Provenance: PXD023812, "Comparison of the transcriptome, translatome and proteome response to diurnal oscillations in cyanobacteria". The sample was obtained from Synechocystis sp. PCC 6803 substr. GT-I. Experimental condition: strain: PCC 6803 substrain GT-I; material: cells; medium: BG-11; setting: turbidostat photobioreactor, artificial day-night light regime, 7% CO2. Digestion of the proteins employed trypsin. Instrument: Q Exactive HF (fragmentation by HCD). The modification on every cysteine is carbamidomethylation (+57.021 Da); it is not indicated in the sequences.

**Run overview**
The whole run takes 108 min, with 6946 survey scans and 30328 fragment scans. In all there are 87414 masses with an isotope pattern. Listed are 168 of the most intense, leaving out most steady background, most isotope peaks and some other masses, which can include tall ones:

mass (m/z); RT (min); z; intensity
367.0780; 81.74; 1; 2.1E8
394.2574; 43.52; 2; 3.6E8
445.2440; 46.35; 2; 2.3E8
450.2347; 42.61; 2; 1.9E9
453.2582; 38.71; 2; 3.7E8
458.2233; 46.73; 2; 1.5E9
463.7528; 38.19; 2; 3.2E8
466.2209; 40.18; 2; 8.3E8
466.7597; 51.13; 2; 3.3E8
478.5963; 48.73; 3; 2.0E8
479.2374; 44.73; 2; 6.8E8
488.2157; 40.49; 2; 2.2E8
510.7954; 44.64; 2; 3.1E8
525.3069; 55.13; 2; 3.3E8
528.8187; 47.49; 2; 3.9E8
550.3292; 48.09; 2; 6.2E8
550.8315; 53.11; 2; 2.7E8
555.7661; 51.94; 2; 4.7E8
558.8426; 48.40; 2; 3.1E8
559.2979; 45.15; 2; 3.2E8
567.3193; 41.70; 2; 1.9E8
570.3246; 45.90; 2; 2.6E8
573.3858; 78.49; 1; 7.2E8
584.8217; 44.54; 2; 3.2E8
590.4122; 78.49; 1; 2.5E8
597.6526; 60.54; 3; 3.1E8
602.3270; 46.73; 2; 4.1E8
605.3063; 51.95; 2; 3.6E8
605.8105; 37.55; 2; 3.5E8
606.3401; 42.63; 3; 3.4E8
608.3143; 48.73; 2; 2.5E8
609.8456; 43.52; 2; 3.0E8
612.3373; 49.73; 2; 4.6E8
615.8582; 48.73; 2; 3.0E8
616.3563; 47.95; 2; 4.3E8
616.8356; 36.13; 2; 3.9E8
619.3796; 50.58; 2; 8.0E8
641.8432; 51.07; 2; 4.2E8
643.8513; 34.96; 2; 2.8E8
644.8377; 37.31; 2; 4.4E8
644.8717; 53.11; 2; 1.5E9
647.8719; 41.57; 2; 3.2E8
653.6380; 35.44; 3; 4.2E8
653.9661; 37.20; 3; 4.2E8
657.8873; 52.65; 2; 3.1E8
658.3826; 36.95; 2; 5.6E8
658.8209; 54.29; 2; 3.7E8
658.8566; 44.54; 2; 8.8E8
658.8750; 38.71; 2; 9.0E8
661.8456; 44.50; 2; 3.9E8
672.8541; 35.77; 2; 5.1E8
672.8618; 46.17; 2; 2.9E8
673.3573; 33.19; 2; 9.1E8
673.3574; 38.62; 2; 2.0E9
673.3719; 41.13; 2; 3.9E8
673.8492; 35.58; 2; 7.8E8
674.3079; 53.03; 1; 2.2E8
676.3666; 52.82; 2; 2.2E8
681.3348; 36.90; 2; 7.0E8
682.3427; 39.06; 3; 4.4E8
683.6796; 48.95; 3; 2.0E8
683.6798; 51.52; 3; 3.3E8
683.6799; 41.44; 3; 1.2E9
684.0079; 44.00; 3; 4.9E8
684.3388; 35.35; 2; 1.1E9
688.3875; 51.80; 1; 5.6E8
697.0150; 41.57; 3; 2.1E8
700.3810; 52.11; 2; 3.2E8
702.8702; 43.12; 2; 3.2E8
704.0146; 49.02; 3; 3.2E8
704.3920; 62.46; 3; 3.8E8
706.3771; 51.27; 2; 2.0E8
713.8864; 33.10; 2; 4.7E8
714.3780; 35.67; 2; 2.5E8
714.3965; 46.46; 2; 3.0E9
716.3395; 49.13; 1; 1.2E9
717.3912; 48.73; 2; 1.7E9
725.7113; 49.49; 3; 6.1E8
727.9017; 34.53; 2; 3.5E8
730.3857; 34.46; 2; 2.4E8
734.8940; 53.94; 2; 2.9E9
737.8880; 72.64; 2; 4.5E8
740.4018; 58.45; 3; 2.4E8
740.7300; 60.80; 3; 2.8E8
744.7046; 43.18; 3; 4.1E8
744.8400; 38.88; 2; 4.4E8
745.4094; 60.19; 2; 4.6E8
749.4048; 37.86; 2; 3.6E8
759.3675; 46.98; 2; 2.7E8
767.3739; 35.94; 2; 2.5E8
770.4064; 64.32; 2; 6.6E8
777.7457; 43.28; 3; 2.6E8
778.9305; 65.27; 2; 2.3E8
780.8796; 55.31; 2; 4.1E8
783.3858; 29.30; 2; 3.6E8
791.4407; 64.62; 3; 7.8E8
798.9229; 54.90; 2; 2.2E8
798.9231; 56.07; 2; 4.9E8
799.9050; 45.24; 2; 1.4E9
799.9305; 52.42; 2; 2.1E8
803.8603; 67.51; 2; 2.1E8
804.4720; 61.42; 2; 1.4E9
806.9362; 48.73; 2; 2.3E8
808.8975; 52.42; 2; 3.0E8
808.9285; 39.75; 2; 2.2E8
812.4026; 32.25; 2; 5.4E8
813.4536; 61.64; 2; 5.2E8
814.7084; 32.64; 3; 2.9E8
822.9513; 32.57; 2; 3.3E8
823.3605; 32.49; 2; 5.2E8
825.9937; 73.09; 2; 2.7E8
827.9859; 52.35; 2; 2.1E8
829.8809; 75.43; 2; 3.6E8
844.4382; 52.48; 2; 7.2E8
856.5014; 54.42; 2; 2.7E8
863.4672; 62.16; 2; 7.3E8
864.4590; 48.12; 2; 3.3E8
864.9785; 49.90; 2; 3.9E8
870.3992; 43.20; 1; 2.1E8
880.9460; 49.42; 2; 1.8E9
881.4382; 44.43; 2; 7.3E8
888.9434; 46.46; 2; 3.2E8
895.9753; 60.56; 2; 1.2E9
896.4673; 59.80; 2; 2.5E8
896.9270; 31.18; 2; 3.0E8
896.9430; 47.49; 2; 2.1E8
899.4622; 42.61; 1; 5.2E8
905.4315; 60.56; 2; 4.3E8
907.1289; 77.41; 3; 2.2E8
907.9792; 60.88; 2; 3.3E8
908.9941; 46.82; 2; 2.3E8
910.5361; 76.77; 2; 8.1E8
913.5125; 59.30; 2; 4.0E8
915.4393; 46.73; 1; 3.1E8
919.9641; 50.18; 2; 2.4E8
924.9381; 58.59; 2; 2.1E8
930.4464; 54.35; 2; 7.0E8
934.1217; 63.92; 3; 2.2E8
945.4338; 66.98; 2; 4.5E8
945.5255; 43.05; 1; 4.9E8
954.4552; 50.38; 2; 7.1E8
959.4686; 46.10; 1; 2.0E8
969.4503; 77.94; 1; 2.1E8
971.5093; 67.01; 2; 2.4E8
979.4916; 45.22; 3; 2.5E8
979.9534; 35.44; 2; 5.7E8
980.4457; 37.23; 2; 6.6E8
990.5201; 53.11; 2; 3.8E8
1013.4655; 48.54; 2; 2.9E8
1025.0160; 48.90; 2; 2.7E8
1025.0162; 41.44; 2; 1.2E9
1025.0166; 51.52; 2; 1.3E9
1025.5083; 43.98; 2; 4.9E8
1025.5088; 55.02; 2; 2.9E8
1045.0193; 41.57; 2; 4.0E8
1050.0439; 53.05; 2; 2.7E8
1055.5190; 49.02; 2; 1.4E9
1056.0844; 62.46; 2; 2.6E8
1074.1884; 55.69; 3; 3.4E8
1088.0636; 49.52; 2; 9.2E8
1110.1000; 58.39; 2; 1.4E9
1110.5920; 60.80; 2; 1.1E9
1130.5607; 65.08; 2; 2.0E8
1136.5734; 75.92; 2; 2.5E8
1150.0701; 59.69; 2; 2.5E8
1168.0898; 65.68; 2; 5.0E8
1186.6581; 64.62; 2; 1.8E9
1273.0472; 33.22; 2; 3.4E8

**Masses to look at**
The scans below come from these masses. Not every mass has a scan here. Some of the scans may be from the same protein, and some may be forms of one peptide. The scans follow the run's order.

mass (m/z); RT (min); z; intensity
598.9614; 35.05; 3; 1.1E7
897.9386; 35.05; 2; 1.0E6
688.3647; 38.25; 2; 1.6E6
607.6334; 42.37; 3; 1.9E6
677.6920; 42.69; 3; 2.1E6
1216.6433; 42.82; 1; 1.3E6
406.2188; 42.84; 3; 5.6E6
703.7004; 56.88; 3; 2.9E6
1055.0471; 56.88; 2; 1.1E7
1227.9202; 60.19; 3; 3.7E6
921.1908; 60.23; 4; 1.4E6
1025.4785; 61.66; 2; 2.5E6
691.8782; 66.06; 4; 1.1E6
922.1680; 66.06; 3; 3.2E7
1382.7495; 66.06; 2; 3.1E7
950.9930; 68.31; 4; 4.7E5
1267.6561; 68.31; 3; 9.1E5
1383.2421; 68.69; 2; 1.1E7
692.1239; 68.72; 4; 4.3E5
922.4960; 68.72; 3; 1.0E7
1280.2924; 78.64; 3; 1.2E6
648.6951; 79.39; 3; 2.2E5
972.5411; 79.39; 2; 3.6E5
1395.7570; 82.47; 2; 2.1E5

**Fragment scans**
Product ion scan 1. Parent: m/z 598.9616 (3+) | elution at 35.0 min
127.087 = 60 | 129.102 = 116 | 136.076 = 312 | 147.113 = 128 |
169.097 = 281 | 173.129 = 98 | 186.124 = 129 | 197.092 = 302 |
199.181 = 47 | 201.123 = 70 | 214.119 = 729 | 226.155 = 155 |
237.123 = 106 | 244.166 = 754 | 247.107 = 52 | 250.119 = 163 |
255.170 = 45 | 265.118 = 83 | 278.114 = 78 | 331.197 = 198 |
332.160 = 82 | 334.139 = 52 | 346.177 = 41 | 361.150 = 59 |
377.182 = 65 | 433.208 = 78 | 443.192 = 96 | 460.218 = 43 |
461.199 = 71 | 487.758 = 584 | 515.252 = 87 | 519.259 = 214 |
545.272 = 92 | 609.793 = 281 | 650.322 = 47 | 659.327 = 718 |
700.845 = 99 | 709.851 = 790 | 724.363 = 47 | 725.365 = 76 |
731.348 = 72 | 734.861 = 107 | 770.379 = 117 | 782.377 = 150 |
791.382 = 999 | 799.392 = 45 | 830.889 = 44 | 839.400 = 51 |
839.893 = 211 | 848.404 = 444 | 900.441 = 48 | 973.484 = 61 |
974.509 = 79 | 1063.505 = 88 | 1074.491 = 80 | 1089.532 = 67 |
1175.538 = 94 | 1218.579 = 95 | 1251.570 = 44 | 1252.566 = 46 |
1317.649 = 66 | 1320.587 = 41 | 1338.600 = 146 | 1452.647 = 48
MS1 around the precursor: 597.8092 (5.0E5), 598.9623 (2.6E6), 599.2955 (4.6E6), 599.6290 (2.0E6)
Candidate peptides:
  VNYTVEDIRADGMSPK	high
From: DNA-directed RNA polymerase subunit alpha (rpoA, P73297)
Fragment matches: y1-H2O (129.102), immonium Y (136.076), y1 (147.113), internal-TV-CO (173.129), a2 (186.124), b2-NH3 (197.092), internal-TV (201.123), b2 (214.119), y2-H2O (226.155), internal-YT-CO (237.123), y2 (244.166), internal-YT-H2O (247.107), internal-NY-CO (250.119), internal-YT (265.118), internal-NY (278.114), y3 (331.197), b3 (377.182), b4-H2O (460.218), b4-NH3 (461.199), y9++ (487.758), y5 (519.259), y10++ (545.272), y11++ (609.793), y12-H2O++ (650.322), y12++ (659.327), y13-H2O++ (700.845), y13++ (709.851), y14-H2O++ (782.377), y14++ (791.382), y15-H2O++ (839.400), y15-NH3++ (839.893), y15++ (848.404), y9 (974.509), y10 (1089.532), y11 (1218.579), y12 (1317.649)

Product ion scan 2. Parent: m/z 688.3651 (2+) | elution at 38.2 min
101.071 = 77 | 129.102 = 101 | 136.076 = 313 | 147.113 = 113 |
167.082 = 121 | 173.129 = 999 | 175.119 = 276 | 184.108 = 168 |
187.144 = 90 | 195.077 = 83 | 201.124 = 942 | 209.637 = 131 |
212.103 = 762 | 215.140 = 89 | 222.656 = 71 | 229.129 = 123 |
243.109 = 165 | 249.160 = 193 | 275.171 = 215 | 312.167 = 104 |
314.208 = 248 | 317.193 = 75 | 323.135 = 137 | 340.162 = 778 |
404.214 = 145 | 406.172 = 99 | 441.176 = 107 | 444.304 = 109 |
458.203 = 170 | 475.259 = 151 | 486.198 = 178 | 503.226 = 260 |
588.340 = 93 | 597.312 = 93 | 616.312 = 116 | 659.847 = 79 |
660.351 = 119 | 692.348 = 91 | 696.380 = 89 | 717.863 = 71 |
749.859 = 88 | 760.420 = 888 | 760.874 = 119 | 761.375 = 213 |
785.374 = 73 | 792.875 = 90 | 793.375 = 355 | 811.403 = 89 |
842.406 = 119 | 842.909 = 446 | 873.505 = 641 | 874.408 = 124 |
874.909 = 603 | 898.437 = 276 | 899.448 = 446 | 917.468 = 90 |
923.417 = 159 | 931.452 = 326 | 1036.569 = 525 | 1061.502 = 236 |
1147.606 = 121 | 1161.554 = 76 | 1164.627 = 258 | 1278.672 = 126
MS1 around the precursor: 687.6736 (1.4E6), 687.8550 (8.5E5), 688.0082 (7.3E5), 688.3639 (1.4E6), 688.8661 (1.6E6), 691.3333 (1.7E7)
Candidate peptides:
  PNQYIATLAEGAK	high
From: DNA-directed RNA polymerase subunit alpha (rpoA, P73297)
Fragment matches: immonium Q (101.071), y1-H2O (129.102), immonium Y (136.076), y1 (147.113), a2 (184.108), internal-TL-CO (187.144), b2-NH3 (195.077), y2-NH3 (201.124), b2 (212.103), internal-TL (215.140), internal-NQ (243.109), y3 (275.171), a3 (312.167), b3-NH3 (323.135), b3 (340.162), y4 (404.214), internal-NQY (406.172), b4-NH3 (486.198), b4 (503.226), y6 (588.340), b5 (616.312), y8 (760.420), y9 (873.505), y10 (1036.569), y11-NH3 (1147.606), y11 (1164.627), y12 (1278.672)

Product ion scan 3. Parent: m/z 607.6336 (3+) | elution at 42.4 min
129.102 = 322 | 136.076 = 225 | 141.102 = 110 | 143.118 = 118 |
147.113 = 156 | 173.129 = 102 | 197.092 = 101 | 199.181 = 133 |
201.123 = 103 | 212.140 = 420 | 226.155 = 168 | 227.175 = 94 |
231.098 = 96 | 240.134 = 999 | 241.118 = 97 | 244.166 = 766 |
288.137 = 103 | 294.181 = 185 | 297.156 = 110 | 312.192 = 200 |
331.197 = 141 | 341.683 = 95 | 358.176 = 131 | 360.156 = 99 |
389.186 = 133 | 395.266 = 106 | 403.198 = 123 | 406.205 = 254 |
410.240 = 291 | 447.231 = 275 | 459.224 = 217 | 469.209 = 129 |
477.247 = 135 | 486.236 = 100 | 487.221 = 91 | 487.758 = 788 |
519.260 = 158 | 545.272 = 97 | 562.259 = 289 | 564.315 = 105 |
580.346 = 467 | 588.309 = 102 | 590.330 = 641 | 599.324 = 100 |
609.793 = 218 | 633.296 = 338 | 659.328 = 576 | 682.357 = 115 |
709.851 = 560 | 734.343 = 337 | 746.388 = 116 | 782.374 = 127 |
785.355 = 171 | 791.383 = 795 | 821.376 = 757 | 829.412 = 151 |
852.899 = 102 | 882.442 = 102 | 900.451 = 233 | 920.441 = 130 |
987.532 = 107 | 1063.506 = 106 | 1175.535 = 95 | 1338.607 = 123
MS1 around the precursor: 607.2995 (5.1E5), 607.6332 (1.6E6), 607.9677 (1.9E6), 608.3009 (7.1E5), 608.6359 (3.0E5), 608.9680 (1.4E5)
Against scan 1, the neutral mass is about 26.02 Da heavier. The peaks in common include that scan's y3, y5, y9++, y10++, y11++, y12++, y13++ and y14++. Shifted by that mass: that scan's b2 to 240.134, b3 to 403.198.
Candidate peptides:
  (+26)-VNYTVEDIRADGMSPK	medium
From: DNA-directed RNA polymerase subunit alpha (rpoA, P73297), if the peptide is right
Fragment matches: y1-H2O (129.102), immonium Y (136.076), y1 (147.113), internal-TV-CO (173.129), internal-TV (201.123), a2 (212.140), y2-H2O (226.155), b2 (240.134), y2 (244.166), y3 (331.197), b3 (403.198), b4-H2O (486.236), b4-NH3 (487.221), y9++ (487.758), y5 (519.260), y10++ (545.272), y11++ (609.793), y12++ (659.328), y13++ (709.851), y14-H2O++ (782.374), y14++ (791.383)

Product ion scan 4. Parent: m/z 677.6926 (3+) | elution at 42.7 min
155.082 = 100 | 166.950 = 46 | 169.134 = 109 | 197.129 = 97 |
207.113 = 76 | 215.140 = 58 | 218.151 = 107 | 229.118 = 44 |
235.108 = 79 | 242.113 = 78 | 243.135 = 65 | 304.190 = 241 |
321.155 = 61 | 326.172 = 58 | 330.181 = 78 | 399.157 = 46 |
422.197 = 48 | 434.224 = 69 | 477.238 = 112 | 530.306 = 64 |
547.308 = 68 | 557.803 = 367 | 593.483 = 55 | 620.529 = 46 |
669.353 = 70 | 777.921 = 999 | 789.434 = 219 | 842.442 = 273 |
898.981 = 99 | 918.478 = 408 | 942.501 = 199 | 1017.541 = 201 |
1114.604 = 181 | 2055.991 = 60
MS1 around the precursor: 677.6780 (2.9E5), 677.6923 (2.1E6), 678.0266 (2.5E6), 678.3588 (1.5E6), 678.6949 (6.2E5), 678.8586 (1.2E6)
Candidate peptides:
  FSLEPLDRGQGTTVGNALR	fairly high
From: DNA-directed RNA polymerase subunit alpha (rpoA, P73297)
Fragment matches: a2 (207.113), internal-LE-CO (215.140), internal-LD (229.118), b2 (235.108), internal-LE (243.135), internal-PLD (326.172), b3-H2O (330.181), b4 (477.238), y5 (530.306), b6-H2O (669.353), y15++ (777.921), y16++ (842.442), y17++ (898.981), y18++ (942.501)

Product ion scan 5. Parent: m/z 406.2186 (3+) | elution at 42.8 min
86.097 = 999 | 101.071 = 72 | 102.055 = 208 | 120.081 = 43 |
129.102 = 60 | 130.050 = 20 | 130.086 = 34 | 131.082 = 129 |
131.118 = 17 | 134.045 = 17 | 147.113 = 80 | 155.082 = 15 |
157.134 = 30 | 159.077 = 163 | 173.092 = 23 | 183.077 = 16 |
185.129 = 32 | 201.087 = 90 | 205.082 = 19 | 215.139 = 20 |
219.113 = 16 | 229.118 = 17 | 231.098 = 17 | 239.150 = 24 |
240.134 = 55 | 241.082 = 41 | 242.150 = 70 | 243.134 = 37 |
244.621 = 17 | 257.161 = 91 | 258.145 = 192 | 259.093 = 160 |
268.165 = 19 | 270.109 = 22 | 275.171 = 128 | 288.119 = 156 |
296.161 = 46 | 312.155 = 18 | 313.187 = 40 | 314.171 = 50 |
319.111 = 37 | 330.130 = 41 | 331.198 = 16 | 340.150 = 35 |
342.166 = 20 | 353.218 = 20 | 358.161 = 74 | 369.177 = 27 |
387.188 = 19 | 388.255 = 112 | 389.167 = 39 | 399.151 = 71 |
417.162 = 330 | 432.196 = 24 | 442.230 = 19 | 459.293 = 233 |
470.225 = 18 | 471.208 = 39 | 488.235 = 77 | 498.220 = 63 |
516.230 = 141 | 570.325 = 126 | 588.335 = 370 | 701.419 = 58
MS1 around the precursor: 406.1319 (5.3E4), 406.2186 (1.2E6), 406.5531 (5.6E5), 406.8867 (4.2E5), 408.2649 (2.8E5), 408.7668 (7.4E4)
Candidate peptides:
  SAEEVIEALQK	high
From: DNA-directed RNA polymerase subunit alpha (rpoA, P73297)
Fragment matches: immonium L/I (86.097), immonium Q (101.071), immonium E (102.055), y1-H2O (129.102), y1-NH3 (130.086), a2 (131.082), y1 (147.113), internal-AL-CO (157.134), b2 (159.077), internal-AE-CO (173.092), internal-AE-H2O (183.077), internal-AL (185.129), internal-AE (201.087), internal-IE-CO (215.139), internal-EV (229.118), internal-EE-CO (231.098), internal-EE-H2O (241.082), internal-LQ (242.150), internal-IE (243.134), y2-H2O (257.161), y2-NH3 (258.145), internal-EE (259.093), b3-H2O (270.109), y2 (275.171), b3 (288.119), internal-IEA-H2O (296.161), internal-ALQ (313.187), internal-IEA (314.171), internal-AEE (330.130), internal-EEV-H2O (340.150), internal-EEV (358.161), y3 (388.255), a4 (389.167), b4-H2O (399.151), b4 (417.162), internal-EALQ (442.230), y4 (459.293), a5 (488.235), b5-H2O (498.220), b5 (516.230), y5-H2O (570.325), y5 (588.335), y6 (701.419)

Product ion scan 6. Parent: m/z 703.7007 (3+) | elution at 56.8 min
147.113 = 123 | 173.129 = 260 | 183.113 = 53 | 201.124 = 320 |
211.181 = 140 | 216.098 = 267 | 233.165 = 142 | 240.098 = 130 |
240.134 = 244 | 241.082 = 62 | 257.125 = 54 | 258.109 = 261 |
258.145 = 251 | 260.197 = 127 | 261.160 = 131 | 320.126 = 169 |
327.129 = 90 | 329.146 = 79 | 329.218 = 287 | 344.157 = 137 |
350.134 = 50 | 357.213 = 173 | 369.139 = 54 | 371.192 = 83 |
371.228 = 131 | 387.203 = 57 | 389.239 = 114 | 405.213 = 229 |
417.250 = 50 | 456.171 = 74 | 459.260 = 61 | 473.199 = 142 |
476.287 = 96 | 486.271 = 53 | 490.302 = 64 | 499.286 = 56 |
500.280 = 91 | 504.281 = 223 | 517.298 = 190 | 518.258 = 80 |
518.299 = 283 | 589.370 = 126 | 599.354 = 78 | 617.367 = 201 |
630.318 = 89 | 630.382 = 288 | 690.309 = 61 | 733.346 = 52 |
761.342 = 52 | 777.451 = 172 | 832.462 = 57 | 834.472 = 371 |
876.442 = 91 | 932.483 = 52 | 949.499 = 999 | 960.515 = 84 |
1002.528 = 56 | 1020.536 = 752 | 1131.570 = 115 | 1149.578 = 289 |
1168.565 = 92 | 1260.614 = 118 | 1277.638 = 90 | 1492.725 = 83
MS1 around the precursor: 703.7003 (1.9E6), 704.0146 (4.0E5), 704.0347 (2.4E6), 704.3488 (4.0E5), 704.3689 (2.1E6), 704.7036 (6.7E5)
Candidate peptides:
  VTGVFISQQEAN(deam)GFLQELK	high
From: Slr0924 protein (slr0924, Q55386)
Fragment matches: y1 (147.113), a2 (173.129), b2-H2O (183.113), b2 (201.124), internal-SQ (216.098), internal-FI-CO (233.165), internal-QE-H2O (240.098), b3-H2O (240.134), internal-QQ (257.125), internal-QE (258.109), b3 (258.145), y2 (260.197), internal-FI (261.160), internal-N(deam)GF (320.126), internal-QEA (329.146), a4 (329.218), internal-SQQ (344.157), b4 (357.213), internal-LQE (371.192), y3-H2O (371.228), y3 (389.239), internal-TGVF (405.213), internal-GVFI (417.250), internal-SQQE (473.199), a5 (476.287), b5-H2O (486.271), y4-H2O (499.286), b5 (504.281), y4 (517.298), internal-FLQE (518.258), a6 (589.370), b6-H2O (599.354), b6 (617.367), y11-H2O++ (630.318), y5 (630.382), y6 (777.451), b8 (832.462), y7 (834.472), y8 (949.499), b9 (960.515), y9-H2O (1002.528), y9 (1020.536), y10-H2O (1131.570), y10 (1149.578), y11-NH3 (1260.614), y11 (1277.638), y13 (1492.725)

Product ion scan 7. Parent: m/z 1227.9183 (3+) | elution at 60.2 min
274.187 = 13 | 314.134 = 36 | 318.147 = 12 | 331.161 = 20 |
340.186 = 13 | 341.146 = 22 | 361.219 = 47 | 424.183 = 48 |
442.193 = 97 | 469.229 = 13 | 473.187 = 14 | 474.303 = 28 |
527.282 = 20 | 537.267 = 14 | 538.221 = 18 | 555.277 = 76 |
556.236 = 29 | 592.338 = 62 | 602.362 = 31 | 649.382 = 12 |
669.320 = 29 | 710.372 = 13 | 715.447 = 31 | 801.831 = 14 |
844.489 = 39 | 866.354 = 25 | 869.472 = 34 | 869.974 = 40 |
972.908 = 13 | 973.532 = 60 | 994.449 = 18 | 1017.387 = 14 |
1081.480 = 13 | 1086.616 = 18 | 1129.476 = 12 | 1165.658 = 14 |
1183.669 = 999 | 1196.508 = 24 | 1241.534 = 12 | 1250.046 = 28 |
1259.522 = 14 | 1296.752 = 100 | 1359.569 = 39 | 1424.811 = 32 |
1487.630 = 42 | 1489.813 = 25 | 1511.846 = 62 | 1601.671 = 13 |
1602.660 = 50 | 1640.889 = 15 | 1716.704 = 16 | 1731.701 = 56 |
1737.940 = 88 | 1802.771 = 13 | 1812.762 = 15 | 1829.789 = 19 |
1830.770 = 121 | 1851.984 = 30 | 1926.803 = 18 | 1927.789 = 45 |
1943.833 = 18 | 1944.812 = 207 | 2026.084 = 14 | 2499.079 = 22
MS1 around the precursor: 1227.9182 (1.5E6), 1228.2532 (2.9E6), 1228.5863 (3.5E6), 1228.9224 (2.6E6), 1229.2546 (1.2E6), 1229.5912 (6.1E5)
Candidate peptides:
  DLN(deam)ELEAAHSDYQDEVNPESQIPIEELQLSVR	fairly high
From: DNA-directed RNA polymerase subunit alpha (rpoA, P73297)
Fragment matches: y2 (274.187), internal-PES (314.134), internal-PIE (340.186), internal-NPE (341.146), y3 (361.219), internal-PESQ (442.193), internal-PIEE (469.229), b4 (473.187), y4 (474.303), internal-PESQI (555.277), y10++ (592.338), y5 (602.362), internal-PIEELQ (710.372), y6 (715.447), b14++ (801.831), y7 (844.489), b15++ (866.354), y15++ (869.472), y15++ isotope (869.974), b17++ (972.908), y8 (973.532), b9 (994.449), b10 (1081.480), y9 (1086.616), b20++ (1129.476), y10-H2O (1165.658), y10 (1183.669), b11 (1196.508), b22-NH3++ (1241.534), b22++ (1250.046), y11 (1296.752), b12 (1359.569), y12 (1424.811), b13 (1487.630), y13 (1511.846), b14 (1602.660), y14 (1640.889), b15 (1731.701), y15 (1737.940), a16 (1802.771), b16-H2O (1812.762), b16 (1830.770), y16 (1851.984), b17-H2O (1926.803), b17-NH3 (1927.789), b17 (1944.812), b22 (2499.079)

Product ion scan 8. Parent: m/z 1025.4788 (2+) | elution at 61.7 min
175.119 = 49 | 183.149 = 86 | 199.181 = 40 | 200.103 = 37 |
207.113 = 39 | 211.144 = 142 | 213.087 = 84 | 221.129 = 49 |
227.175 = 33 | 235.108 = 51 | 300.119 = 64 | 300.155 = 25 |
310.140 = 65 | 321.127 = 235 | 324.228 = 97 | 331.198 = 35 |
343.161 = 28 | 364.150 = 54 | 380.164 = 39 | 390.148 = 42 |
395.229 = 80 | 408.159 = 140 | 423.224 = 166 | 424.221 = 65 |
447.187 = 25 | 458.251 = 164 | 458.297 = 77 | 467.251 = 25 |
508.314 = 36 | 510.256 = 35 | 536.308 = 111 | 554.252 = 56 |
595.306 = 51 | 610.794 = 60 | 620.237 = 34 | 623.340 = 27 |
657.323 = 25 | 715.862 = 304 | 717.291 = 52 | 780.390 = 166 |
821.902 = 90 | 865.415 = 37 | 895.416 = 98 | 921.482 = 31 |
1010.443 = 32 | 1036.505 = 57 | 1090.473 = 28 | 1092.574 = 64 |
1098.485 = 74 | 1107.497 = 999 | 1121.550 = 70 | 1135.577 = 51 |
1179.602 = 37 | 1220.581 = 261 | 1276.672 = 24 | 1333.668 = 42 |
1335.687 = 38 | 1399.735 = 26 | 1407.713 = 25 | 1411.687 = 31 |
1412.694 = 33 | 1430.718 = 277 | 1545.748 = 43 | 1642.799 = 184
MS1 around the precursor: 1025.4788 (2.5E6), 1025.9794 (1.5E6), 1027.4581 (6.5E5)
Candidate peptides:
  (ac)-MFSPDPILPDDGQHPWR	high
From: Slr1911 protein (slr1911, P73106)
Fragment matches: y1 (175.119), internal-PI-CO (183.149), internal-IL-CO (199.181), internal-FS-CO (207.113), internal-PI (211.144), internal-PD (213.087), internal-IL (227.175), internal-FS (235.108), internal-SPD (300.119), internal-PDP (310.140), b2 (321.127), internal-PIL (324.228), a3 (380.164), b3-H2O (390.148), b3 (408.159), internal-PDPI (423.224), internal-FSPD (447.187), y3 (458.251), internal-PDPIL (536.308), y9++ (554.252), y4 (595.306), y10++ (610.794), b5 (620.237), y12++ (715.862), b6 (717.291), y6 (780.390), y14++ (821.902), y15++ (865.415), y7 (895.416), y8 (1010.443), y9-NH3 (1090.473), y9 (1107.497), y10 (1220.581), y11 (1333.668), y12 (1430.718), y13 (1545.748), y14 (1642.799)

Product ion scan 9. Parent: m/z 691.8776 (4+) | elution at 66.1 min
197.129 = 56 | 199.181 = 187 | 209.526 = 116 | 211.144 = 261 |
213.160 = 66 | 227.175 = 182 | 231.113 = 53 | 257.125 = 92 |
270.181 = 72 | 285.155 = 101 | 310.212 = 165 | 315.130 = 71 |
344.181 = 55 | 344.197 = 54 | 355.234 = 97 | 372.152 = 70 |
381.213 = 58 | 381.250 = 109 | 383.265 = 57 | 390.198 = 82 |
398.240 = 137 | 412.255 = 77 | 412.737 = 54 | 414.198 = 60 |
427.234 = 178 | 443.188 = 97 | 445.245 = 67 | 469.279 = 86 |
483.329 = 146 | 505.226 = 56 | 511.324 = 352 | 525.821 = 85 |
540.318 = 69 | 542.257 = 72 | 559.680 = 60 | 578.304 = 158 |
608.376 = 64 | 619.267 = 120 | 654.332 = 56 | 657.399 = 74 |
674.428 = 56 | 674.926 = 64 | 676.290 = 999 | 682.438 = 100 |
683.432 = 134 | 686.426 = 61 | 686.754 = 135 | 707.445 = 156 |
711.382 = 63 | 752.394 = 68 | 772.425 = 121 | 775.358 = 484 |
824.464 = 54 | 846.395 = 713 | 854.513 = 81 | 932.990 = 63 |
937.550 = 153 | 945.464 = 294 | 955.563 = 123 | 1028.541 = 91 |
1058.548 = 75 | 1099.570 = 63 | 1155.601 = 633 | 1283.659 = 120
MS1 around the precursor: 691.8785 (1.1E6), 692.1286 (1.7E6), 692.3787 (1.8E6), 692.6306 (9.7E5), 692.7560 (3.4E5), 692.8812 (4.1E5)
Candidate peptides:
  ILQGVPVFTIVDAQGAPLVAVGNDNEK	high
From: Slr0924 protein (slr0924, Q55386)
Fragment matches: internal-VP (197.129), a2 (199.181), internal-PL (211.144), internal-IV (213.160), b2 (227.175), internal-AQG (257.125), internal-VAV (270.181), internal-QGV (285.155), internal-PLV (310.212), internal-DAQ (315.130), internal-PVF (344.197), b3 (355.234), internal-DAQG (372.152), internal-APLV (381.250), internal-LVAV (383.265), y3 (390.198), internal-LQGV (398.240), b4 (412.255), internal-VDAQ (414.198), internal-PVFT (445.245), a5 (483.329), y4 (505.226), b5 (511.324), y11++ (578.304), b6 (608.376), y5 (619.267), internal-PVFTIV (657.399), y6 (676.290), b7 (707.445), y7 (775.358), y8 (846.395), b8 (854.513), b9-H2O (937.550), y9 (945.464), b9 (955.563), y10 (1058.548), y11 (1155.601), y13 (1283.659)

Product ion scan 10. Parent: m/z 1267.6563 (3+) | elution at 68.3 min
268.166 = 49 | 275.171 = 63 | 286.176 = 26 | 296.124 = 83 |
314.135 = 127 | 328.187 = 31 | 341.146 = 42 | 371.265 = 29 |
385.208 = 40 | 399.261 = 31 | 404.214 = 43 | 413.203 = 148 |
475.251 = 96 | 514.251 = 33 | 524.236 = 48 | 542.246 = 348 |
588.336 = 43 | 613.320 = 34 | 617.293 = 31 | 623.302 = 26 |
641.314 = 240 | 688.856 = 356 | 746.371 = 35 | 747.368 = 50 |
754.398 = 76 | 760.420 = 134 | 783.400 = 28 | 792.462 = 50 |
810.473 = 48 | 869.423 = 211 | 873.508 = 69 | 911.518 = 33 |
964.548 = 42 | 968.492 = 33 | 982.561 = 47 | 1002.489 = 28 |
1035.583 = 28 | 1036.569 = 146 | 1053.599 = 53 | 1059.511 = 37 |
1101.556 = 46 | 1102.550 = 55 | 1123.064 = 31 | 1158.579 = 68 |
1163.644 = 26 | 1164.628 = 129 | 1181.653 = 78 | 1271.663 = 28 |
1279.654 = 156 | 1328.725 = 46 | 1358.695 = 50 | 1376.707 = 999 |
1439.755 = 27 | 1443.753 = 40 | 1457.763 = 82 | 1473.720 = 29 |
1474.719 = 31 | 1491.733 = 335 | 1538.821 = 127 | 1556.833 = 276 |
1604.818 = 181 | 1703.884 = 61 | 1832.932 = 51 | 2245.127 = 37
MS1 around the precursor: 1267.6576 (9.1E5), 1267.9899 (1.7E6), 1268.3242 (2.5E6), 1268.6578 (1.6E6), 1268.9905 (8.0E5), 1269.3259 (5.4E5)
Compared with scan 2, the neutral mass is about 2425.23 Da heavier. Recurring here: that scan's y3, y4, y6, y8, y9, y10 and y11.
Candidate peptides:
  LTAIGPGTVTAAQFEVPSEVEVIDPN(deam)QYIATLAEGAK	high
From: DNA-directed RNA polymerase subunit alpha (rpoA, P73297)
Fragment matches: b3-H2O (268.166), y3 (275.171), b3 (286.176), internal-PSE-H2O (296.124), internal-PSE (314.135), internal-VEV (328.187), internal-PN(deam)Q (341.146), a4 (371.265), b4 (399.261), y4 (404.214), internal-EVPS (413.203), y5 (475.251), internal-PSEVE (542.246), y6 (588.336), internal-PN(deam)QYI (617.293), internal-PSEVEV (641.314), y13++ (688.856), y14++ (746.371), y8 (760.420), b9-H2O (792.462), b9 (810.473), y9 (873.508), b10 (911.518), b11-H2O (964.548), b11 (982.561), b12-H2O (1035.583), y10 (1036.569), b12 (1053.599), y21++ (1123.064), b13-H2O (1163.644), y11 (1164.628), b13 (1181.653), y12 (1279.654), b14 (1328.725), y13-H2O (1358.695), y13 (1376.707), b15-H2O (1439.755), b15 (1457.763), y14-H2O (1473.720), y14-NH3 (1474.719), y14 (1491.733), b16-H2O (1538.821), b16 (1556.833), y15 (1604.818), y16 (1703.884), y17 (1832.932), y21 (2245.127)

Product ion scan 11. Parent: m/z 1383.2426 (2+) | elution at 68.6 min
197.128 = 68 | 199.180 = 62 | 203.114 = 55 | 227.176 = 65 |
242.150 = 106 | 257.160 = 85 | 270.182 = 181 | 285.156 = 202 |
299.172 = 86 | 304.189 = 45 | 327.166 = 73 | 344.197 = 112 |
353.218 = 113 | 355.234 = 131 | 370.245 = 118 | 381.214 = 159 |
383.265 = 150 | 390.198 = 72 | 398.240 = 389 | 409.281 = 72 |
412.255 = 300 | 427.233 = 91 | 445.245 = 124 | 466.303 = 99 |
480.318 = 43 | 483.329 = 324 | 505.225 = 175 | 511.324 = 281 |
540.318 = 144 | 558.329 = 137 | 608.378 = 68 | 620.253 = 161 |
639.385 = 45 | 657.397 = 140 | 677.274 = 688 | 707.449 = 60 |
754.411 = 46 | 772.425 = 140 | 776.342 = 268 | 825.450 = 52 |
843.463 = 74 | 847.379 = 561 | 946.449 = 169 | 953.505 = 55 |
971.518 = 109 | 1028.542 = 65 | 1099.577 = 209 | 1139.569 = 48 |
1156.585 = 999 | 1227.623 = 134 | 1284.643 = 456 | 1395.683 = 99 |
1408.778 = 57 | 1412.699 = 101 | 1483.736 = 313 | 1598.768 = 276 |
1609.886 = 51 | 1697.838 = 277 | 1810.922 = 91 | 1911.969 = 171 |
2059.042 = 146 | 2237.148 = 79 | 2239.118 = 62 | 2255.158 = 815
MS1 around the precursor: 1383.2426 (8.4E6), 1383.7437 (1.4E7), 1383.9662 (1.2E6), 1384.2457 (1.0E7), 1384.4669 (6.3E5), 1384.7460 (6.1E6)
Against scan 9, this peptide measures about 0.99 Da heavier. Shared peaks include scan 9's b2, b3, b4, b5, b6, b7, y3 and y4. Moved by the same mass: that scan's y5 to 620.253, y6 to 677.274, y7 to 776.342, y8 to 847.379, y9 to 946.449.
Candidate peptides:
  ILQGVPVFTIVDAQGAPLVAVGN(deam)DNEK	high
From: Slr0924 protein (slr0924, Q55386)
Fragment matches: internal-VP (197.128), a2 (199.180), b2 (227.176), internal-LQ (242.150), internal-VAV (270.182), internal-QGV (285.156), internal-LQG (299.172), internal-PVF (344.197), internal-GVPV (353.218), b3 (355.234), internal-LVAV (383.265), y3 (390.198), internal-LQGV (398.240), b4 (412.255), internal-PVFT (445.245), internal-PLVAV (480.318), a5 (483.329), y4 (505.225), b5 (511.324), internal-PVFTI (558.329), b6 (608.378), y5 (620.253), internal-PVFTIV (657.397), y6 (677.274), b7 (707.449), y7 (776.342), y8 (847.379), y9 (946.449), y11 (1156.585), y12 (1227.623), y13 (1284.643), y14-NH3 (1395.683), y14 (1412.699), y15 (1483.736), y16 (1598.768), b16 (1609.886), y17 (1697.838), y18 (1810.922), y19 (1911.969), y20 (2059.042), y22-H2O (2237.148), y22 (2255.158)

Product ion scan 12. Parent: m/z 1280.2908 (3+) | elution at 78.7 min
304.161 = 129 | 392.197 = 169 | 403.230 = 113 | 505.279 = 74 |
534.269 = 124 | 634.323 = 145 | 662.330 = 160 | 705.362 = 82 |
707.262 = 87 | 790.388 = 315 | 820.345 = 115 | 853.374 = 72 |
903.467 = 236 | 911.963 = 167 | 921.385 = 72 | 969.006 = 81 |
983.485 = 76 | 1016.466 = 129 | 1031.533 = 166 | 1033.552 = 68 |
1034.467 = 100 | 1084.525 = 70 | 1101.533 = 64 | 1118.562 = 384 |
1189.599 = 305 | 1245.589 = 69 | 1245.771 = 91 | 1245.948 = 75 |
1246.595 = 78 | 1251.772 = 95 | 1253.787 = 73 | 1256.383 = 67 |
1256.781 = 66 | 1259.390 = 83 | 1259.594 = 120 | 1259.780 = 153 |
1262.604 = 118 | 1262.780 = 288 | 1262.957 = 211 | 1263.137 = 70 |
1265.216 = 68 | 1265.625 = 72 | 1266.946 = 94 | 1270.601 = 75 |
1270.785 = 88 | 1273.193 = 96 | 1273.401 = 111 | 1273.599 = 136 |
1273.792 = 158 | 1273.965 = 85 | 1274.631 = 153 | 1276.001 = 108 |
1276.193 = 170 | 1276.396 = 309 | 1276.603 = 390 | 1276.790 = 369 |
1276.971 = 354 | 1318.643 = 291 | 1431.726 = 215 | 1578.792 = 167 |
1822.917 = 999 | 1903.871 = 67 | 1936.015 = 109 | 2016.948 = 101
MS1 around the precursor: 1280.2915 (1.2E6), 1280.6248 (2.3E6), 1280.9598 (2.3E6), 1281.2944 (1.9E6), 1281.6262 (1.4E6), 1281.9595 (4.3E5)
Candidate peptides:
  GGEDQGYLTIQQENEQIIPFFLEASQIQQMVER	high
From: Slr0924 protein (slr0924, Q55386)
Fragment matches: y2 (304.161), internal-PFF (392.197), y3 (403.230), internal-IPFF (505.279), y4 (534.269), internal-PFFLE (634.323), y5 (662.330), internal-PFFLEA (705.362), b7 (707.262), y6 (790.388), b8 (820.345), y7 (903.467), y15++ (911.963), b10-H2O (1016.466), y8 (1031.533), y9-NH3 (1101.533), y9 (1118.562), y10 (1189.599), y11 (1318.643), y12 (1431.726), y13 (1578.792), y15 (1822.917), b17 (1903.871), y16 (1936.015), b18 (2016.948)

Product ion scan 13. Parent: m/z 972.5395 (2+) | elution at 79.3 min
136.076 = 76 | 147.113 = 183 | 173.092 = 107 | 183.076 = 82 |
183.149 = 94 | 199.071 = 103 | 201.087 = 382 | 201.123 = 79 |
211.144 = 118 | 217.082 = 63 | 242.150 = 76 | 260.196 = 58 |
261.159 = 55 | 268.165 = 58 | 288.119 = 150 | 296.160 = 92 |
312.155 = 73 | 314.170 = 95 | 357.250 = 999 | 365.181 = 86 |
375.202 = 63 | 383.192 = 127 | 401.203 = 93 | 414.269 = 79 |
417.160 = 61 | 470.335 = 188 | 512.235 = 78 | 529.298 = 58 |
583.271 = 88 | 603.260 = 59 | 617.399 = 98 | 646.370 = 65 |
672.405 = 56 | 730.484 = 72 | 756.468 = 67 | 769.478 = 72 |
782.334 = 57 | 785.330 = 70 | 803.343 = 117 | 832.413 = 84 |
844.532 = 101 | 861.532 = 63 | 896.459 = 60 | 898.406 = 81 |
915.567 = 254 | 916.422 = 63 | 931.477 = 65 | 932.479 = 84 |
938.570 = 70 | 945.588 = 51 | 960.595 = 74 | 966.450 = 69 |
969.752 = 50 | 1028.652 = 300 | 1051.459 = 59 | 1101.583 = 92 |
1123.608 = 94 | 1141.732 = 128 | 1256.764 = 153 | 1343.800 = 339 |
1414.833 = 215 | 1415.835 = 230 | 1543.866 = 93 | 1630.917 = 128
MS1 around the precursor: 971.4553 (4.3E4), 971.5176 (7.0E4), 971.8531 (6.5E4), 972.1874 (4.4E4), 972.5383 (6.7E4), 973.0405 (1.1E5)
Candidate peptides:
  EALSEASDIIANLFIPLK	high
From: DNA-directed RNA polymerase subunit alpha (rpoA, P73297)
Fragment matches: y1 (147.113), a2 (173.092), b2-H2O (183.076), internal-IP-CO (183.149), internal-SE-H2O (199.071), b2 (201.087), internal-LS (201.123), internal-IP (211.144), internal-SE (217.082), y2 (260.196), internal-LF (261.159), internal-SEA (288.119), b3-H2O (296.160), b3 (314.170), y3 (357.250), internal-NLF (375.202), b4-H2O (383.192), b4 (401.203), y4 (470.335), b5-H2O (512.235), b6-H2O (583.271), y5 (617.399), y12++ (672.405), y6 (730.484), b8-H2O (785.330), b8 (803.343), y7 (844.532), b9-H2O (898.406), y8 (915.567), b9 (916.422), y9 (1028.652), y10 (1141.732), y11 (1256.764), y12 (1343.800), y13 (1414.833), y13 isotope (1415.835), y14 (1543.866), y15 (1630.917)

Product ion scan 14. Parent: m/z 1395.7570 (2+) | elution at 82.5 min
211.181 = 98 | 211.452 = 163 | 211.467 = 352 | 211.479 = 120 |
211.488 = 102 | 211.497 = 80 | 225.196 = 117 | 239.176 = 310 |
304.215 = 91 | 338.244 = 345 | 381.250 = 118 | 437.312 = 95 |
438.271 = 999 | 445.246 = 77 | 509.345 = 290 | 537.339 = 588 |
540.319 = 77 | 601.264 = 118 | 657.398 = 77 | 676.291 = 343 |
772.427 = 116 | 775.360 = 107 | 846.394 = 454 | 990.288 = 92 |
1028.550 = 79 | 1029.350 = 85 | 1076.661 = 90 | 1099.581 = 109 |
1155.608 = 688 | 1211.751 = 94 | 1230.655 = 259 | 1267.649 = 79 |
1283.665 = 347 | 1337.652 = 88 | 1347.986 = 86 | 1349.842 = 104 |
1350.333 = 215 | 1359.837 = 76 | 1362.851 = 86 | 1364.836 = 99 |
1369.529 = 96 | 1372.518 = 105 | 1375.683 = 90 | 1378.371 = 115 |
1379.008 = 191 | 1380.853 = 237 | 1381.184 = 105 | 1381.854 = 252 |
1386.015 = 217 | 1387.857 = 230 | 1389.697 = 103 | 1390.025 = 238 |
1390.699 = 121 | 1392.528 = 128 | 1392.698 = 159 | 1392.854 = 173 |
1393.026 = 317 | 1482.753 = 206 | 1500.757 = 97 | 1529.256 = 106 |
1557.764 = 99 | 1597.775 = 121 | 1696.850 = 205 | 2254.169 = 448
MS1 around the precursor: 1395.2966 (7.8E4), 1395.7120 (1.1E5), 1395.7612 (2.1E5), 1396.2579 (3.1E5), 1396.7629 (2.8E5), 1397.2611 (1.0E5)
Candidate peptides:
  (+26)-ILQGVPVFTIVDAQGAPLVAVGNDNEK	low
From: Slr0924 protein (slr0924, Q55386), if the peptide is right
Fragment matches: a2 (225.196), b3 (381.250), b4 (438.271), internal-PVFT (445.246), a5 (509.345), b5 (537.339), y5-H2O (601.264), internal-PVFTIV (657.398), y6 (676.291), y7 (775.360), y8 (846.394), y11 (1155.608), y13 (1283.665), y15 (1482.753), y16 (1597.775), y17 (1696.850), y22 (2254.169)

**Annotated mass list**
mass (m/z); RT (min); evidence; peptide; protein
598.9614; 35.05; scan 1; VNYTVEDIRADGMSPK; rpoA
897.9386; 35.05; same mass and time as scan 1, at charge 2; VNYTVEDIRADGMSPK; rpoA
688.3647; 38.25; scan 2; PNQYIATLAEGAK; rpoA
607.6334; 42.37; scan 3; (+26)-VNYTVEDIRADGMSPK (uncertain); rpoA, if the peptide is right
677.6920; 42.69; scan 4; FSLEPLDRGQGTTVGNALR; rpoA
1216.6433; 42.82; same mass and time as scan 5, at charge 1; SAEEVIEALQK; rpoA
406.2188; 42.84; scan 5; SAEEVIEALQK; rpoA
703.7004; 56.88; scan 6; VTGVFISQQEAN(deam)GFLQELK; Slr0924 protein (Q55386)
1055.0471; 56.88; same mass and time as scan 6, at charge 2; VTGVFISQQEAN(deam)GFLQELK; Slr0924 protein (Q55386)
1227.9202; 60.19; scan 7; DLN(deam)ELEAAHSDYQDEVNPESQIPIEELQLSVR; rpoA
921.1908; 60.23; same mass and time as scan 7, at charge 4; DLN(deam)ELEAAHSDYQDEVNPESQIPIEELQLSVR; rpoA
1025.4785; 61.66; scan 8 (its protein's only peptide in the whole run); (ac)-MFSPDPILPDDGQHPWR; Slr1911 protein (P73106) (rests on one peptide)
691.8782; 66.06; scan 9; ILQGVPVFTIVDAQGAPLVAVGNDNEK; Slr0924 protein (Q55386)
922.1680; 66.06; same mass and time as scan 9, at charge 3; ILQGVPVFTIVDAQGAPLVAVGNDNEK; Slr0924 protein (Q55386)
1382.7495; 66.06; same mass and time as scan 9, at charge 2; ILQGVPVFTIVDAQGAPLVAVGNDNEK; Slr0924 protein (Q55386)
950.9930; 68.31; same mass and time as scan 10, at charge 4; LTAIGPGTVTAAQFEVPSEVEVIDPN(deam)QYIATLAEGAK; rpoA
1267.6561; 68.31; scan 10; LTAIGPGTVTAAQFEVPSEVEVIDPN(deam)QYIATLAEGAK; rpoA
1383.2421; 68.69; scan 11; ILQGVPVFTIVDAQGAPLVAVGN(deam)DNEK; Slr0924 protein (Q55386)
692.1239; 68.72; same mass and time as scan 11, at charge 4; ILQGVPVFTIVDAQGAPLVAVGN(deam)DNEK; Slr0924 protein (Q55386)
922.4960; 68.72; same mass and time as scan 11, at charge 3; ILQGVPVFTIVDAQGAPLVAVGN(deam)DNEK; Slr0924 protein (Q55386)
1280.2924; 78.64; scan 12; GGEDQGYLTIQQENEQIIPFFLEASQIQQMVER; Slr0924 protein (Q55386)
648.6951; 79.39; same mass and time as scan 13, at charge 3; EALSEASDIIANLFIPLK; rpoA
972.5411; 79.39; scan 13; EALSEASDIIANLFIPLK; rpoA
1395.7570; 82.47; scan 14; (+26)-ILQGVPVFTIVDAQGAPLVAVGNDNEK (only a guess); Slr0924 protein (Q55386), if the peptide is right

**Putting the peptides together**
- Scans 1, 2, 4, 5, 7, 10 and 13: 7 peptides of DNA-directed RNA polymerase subunit alpha (rpoA, P73297). These scans cover residues 23-41, 99-135, 176-191, 208-257 and 291-301 of its 314 residues. Scan 3 may belong here too.
- Scans 6, 9, 11 and 12: 3 peptides of Slr0924 protein (slr0924, Q55386). These scans cover residues 84-129 and 196-228 of its 286 residues. Scan 14 may belong here too.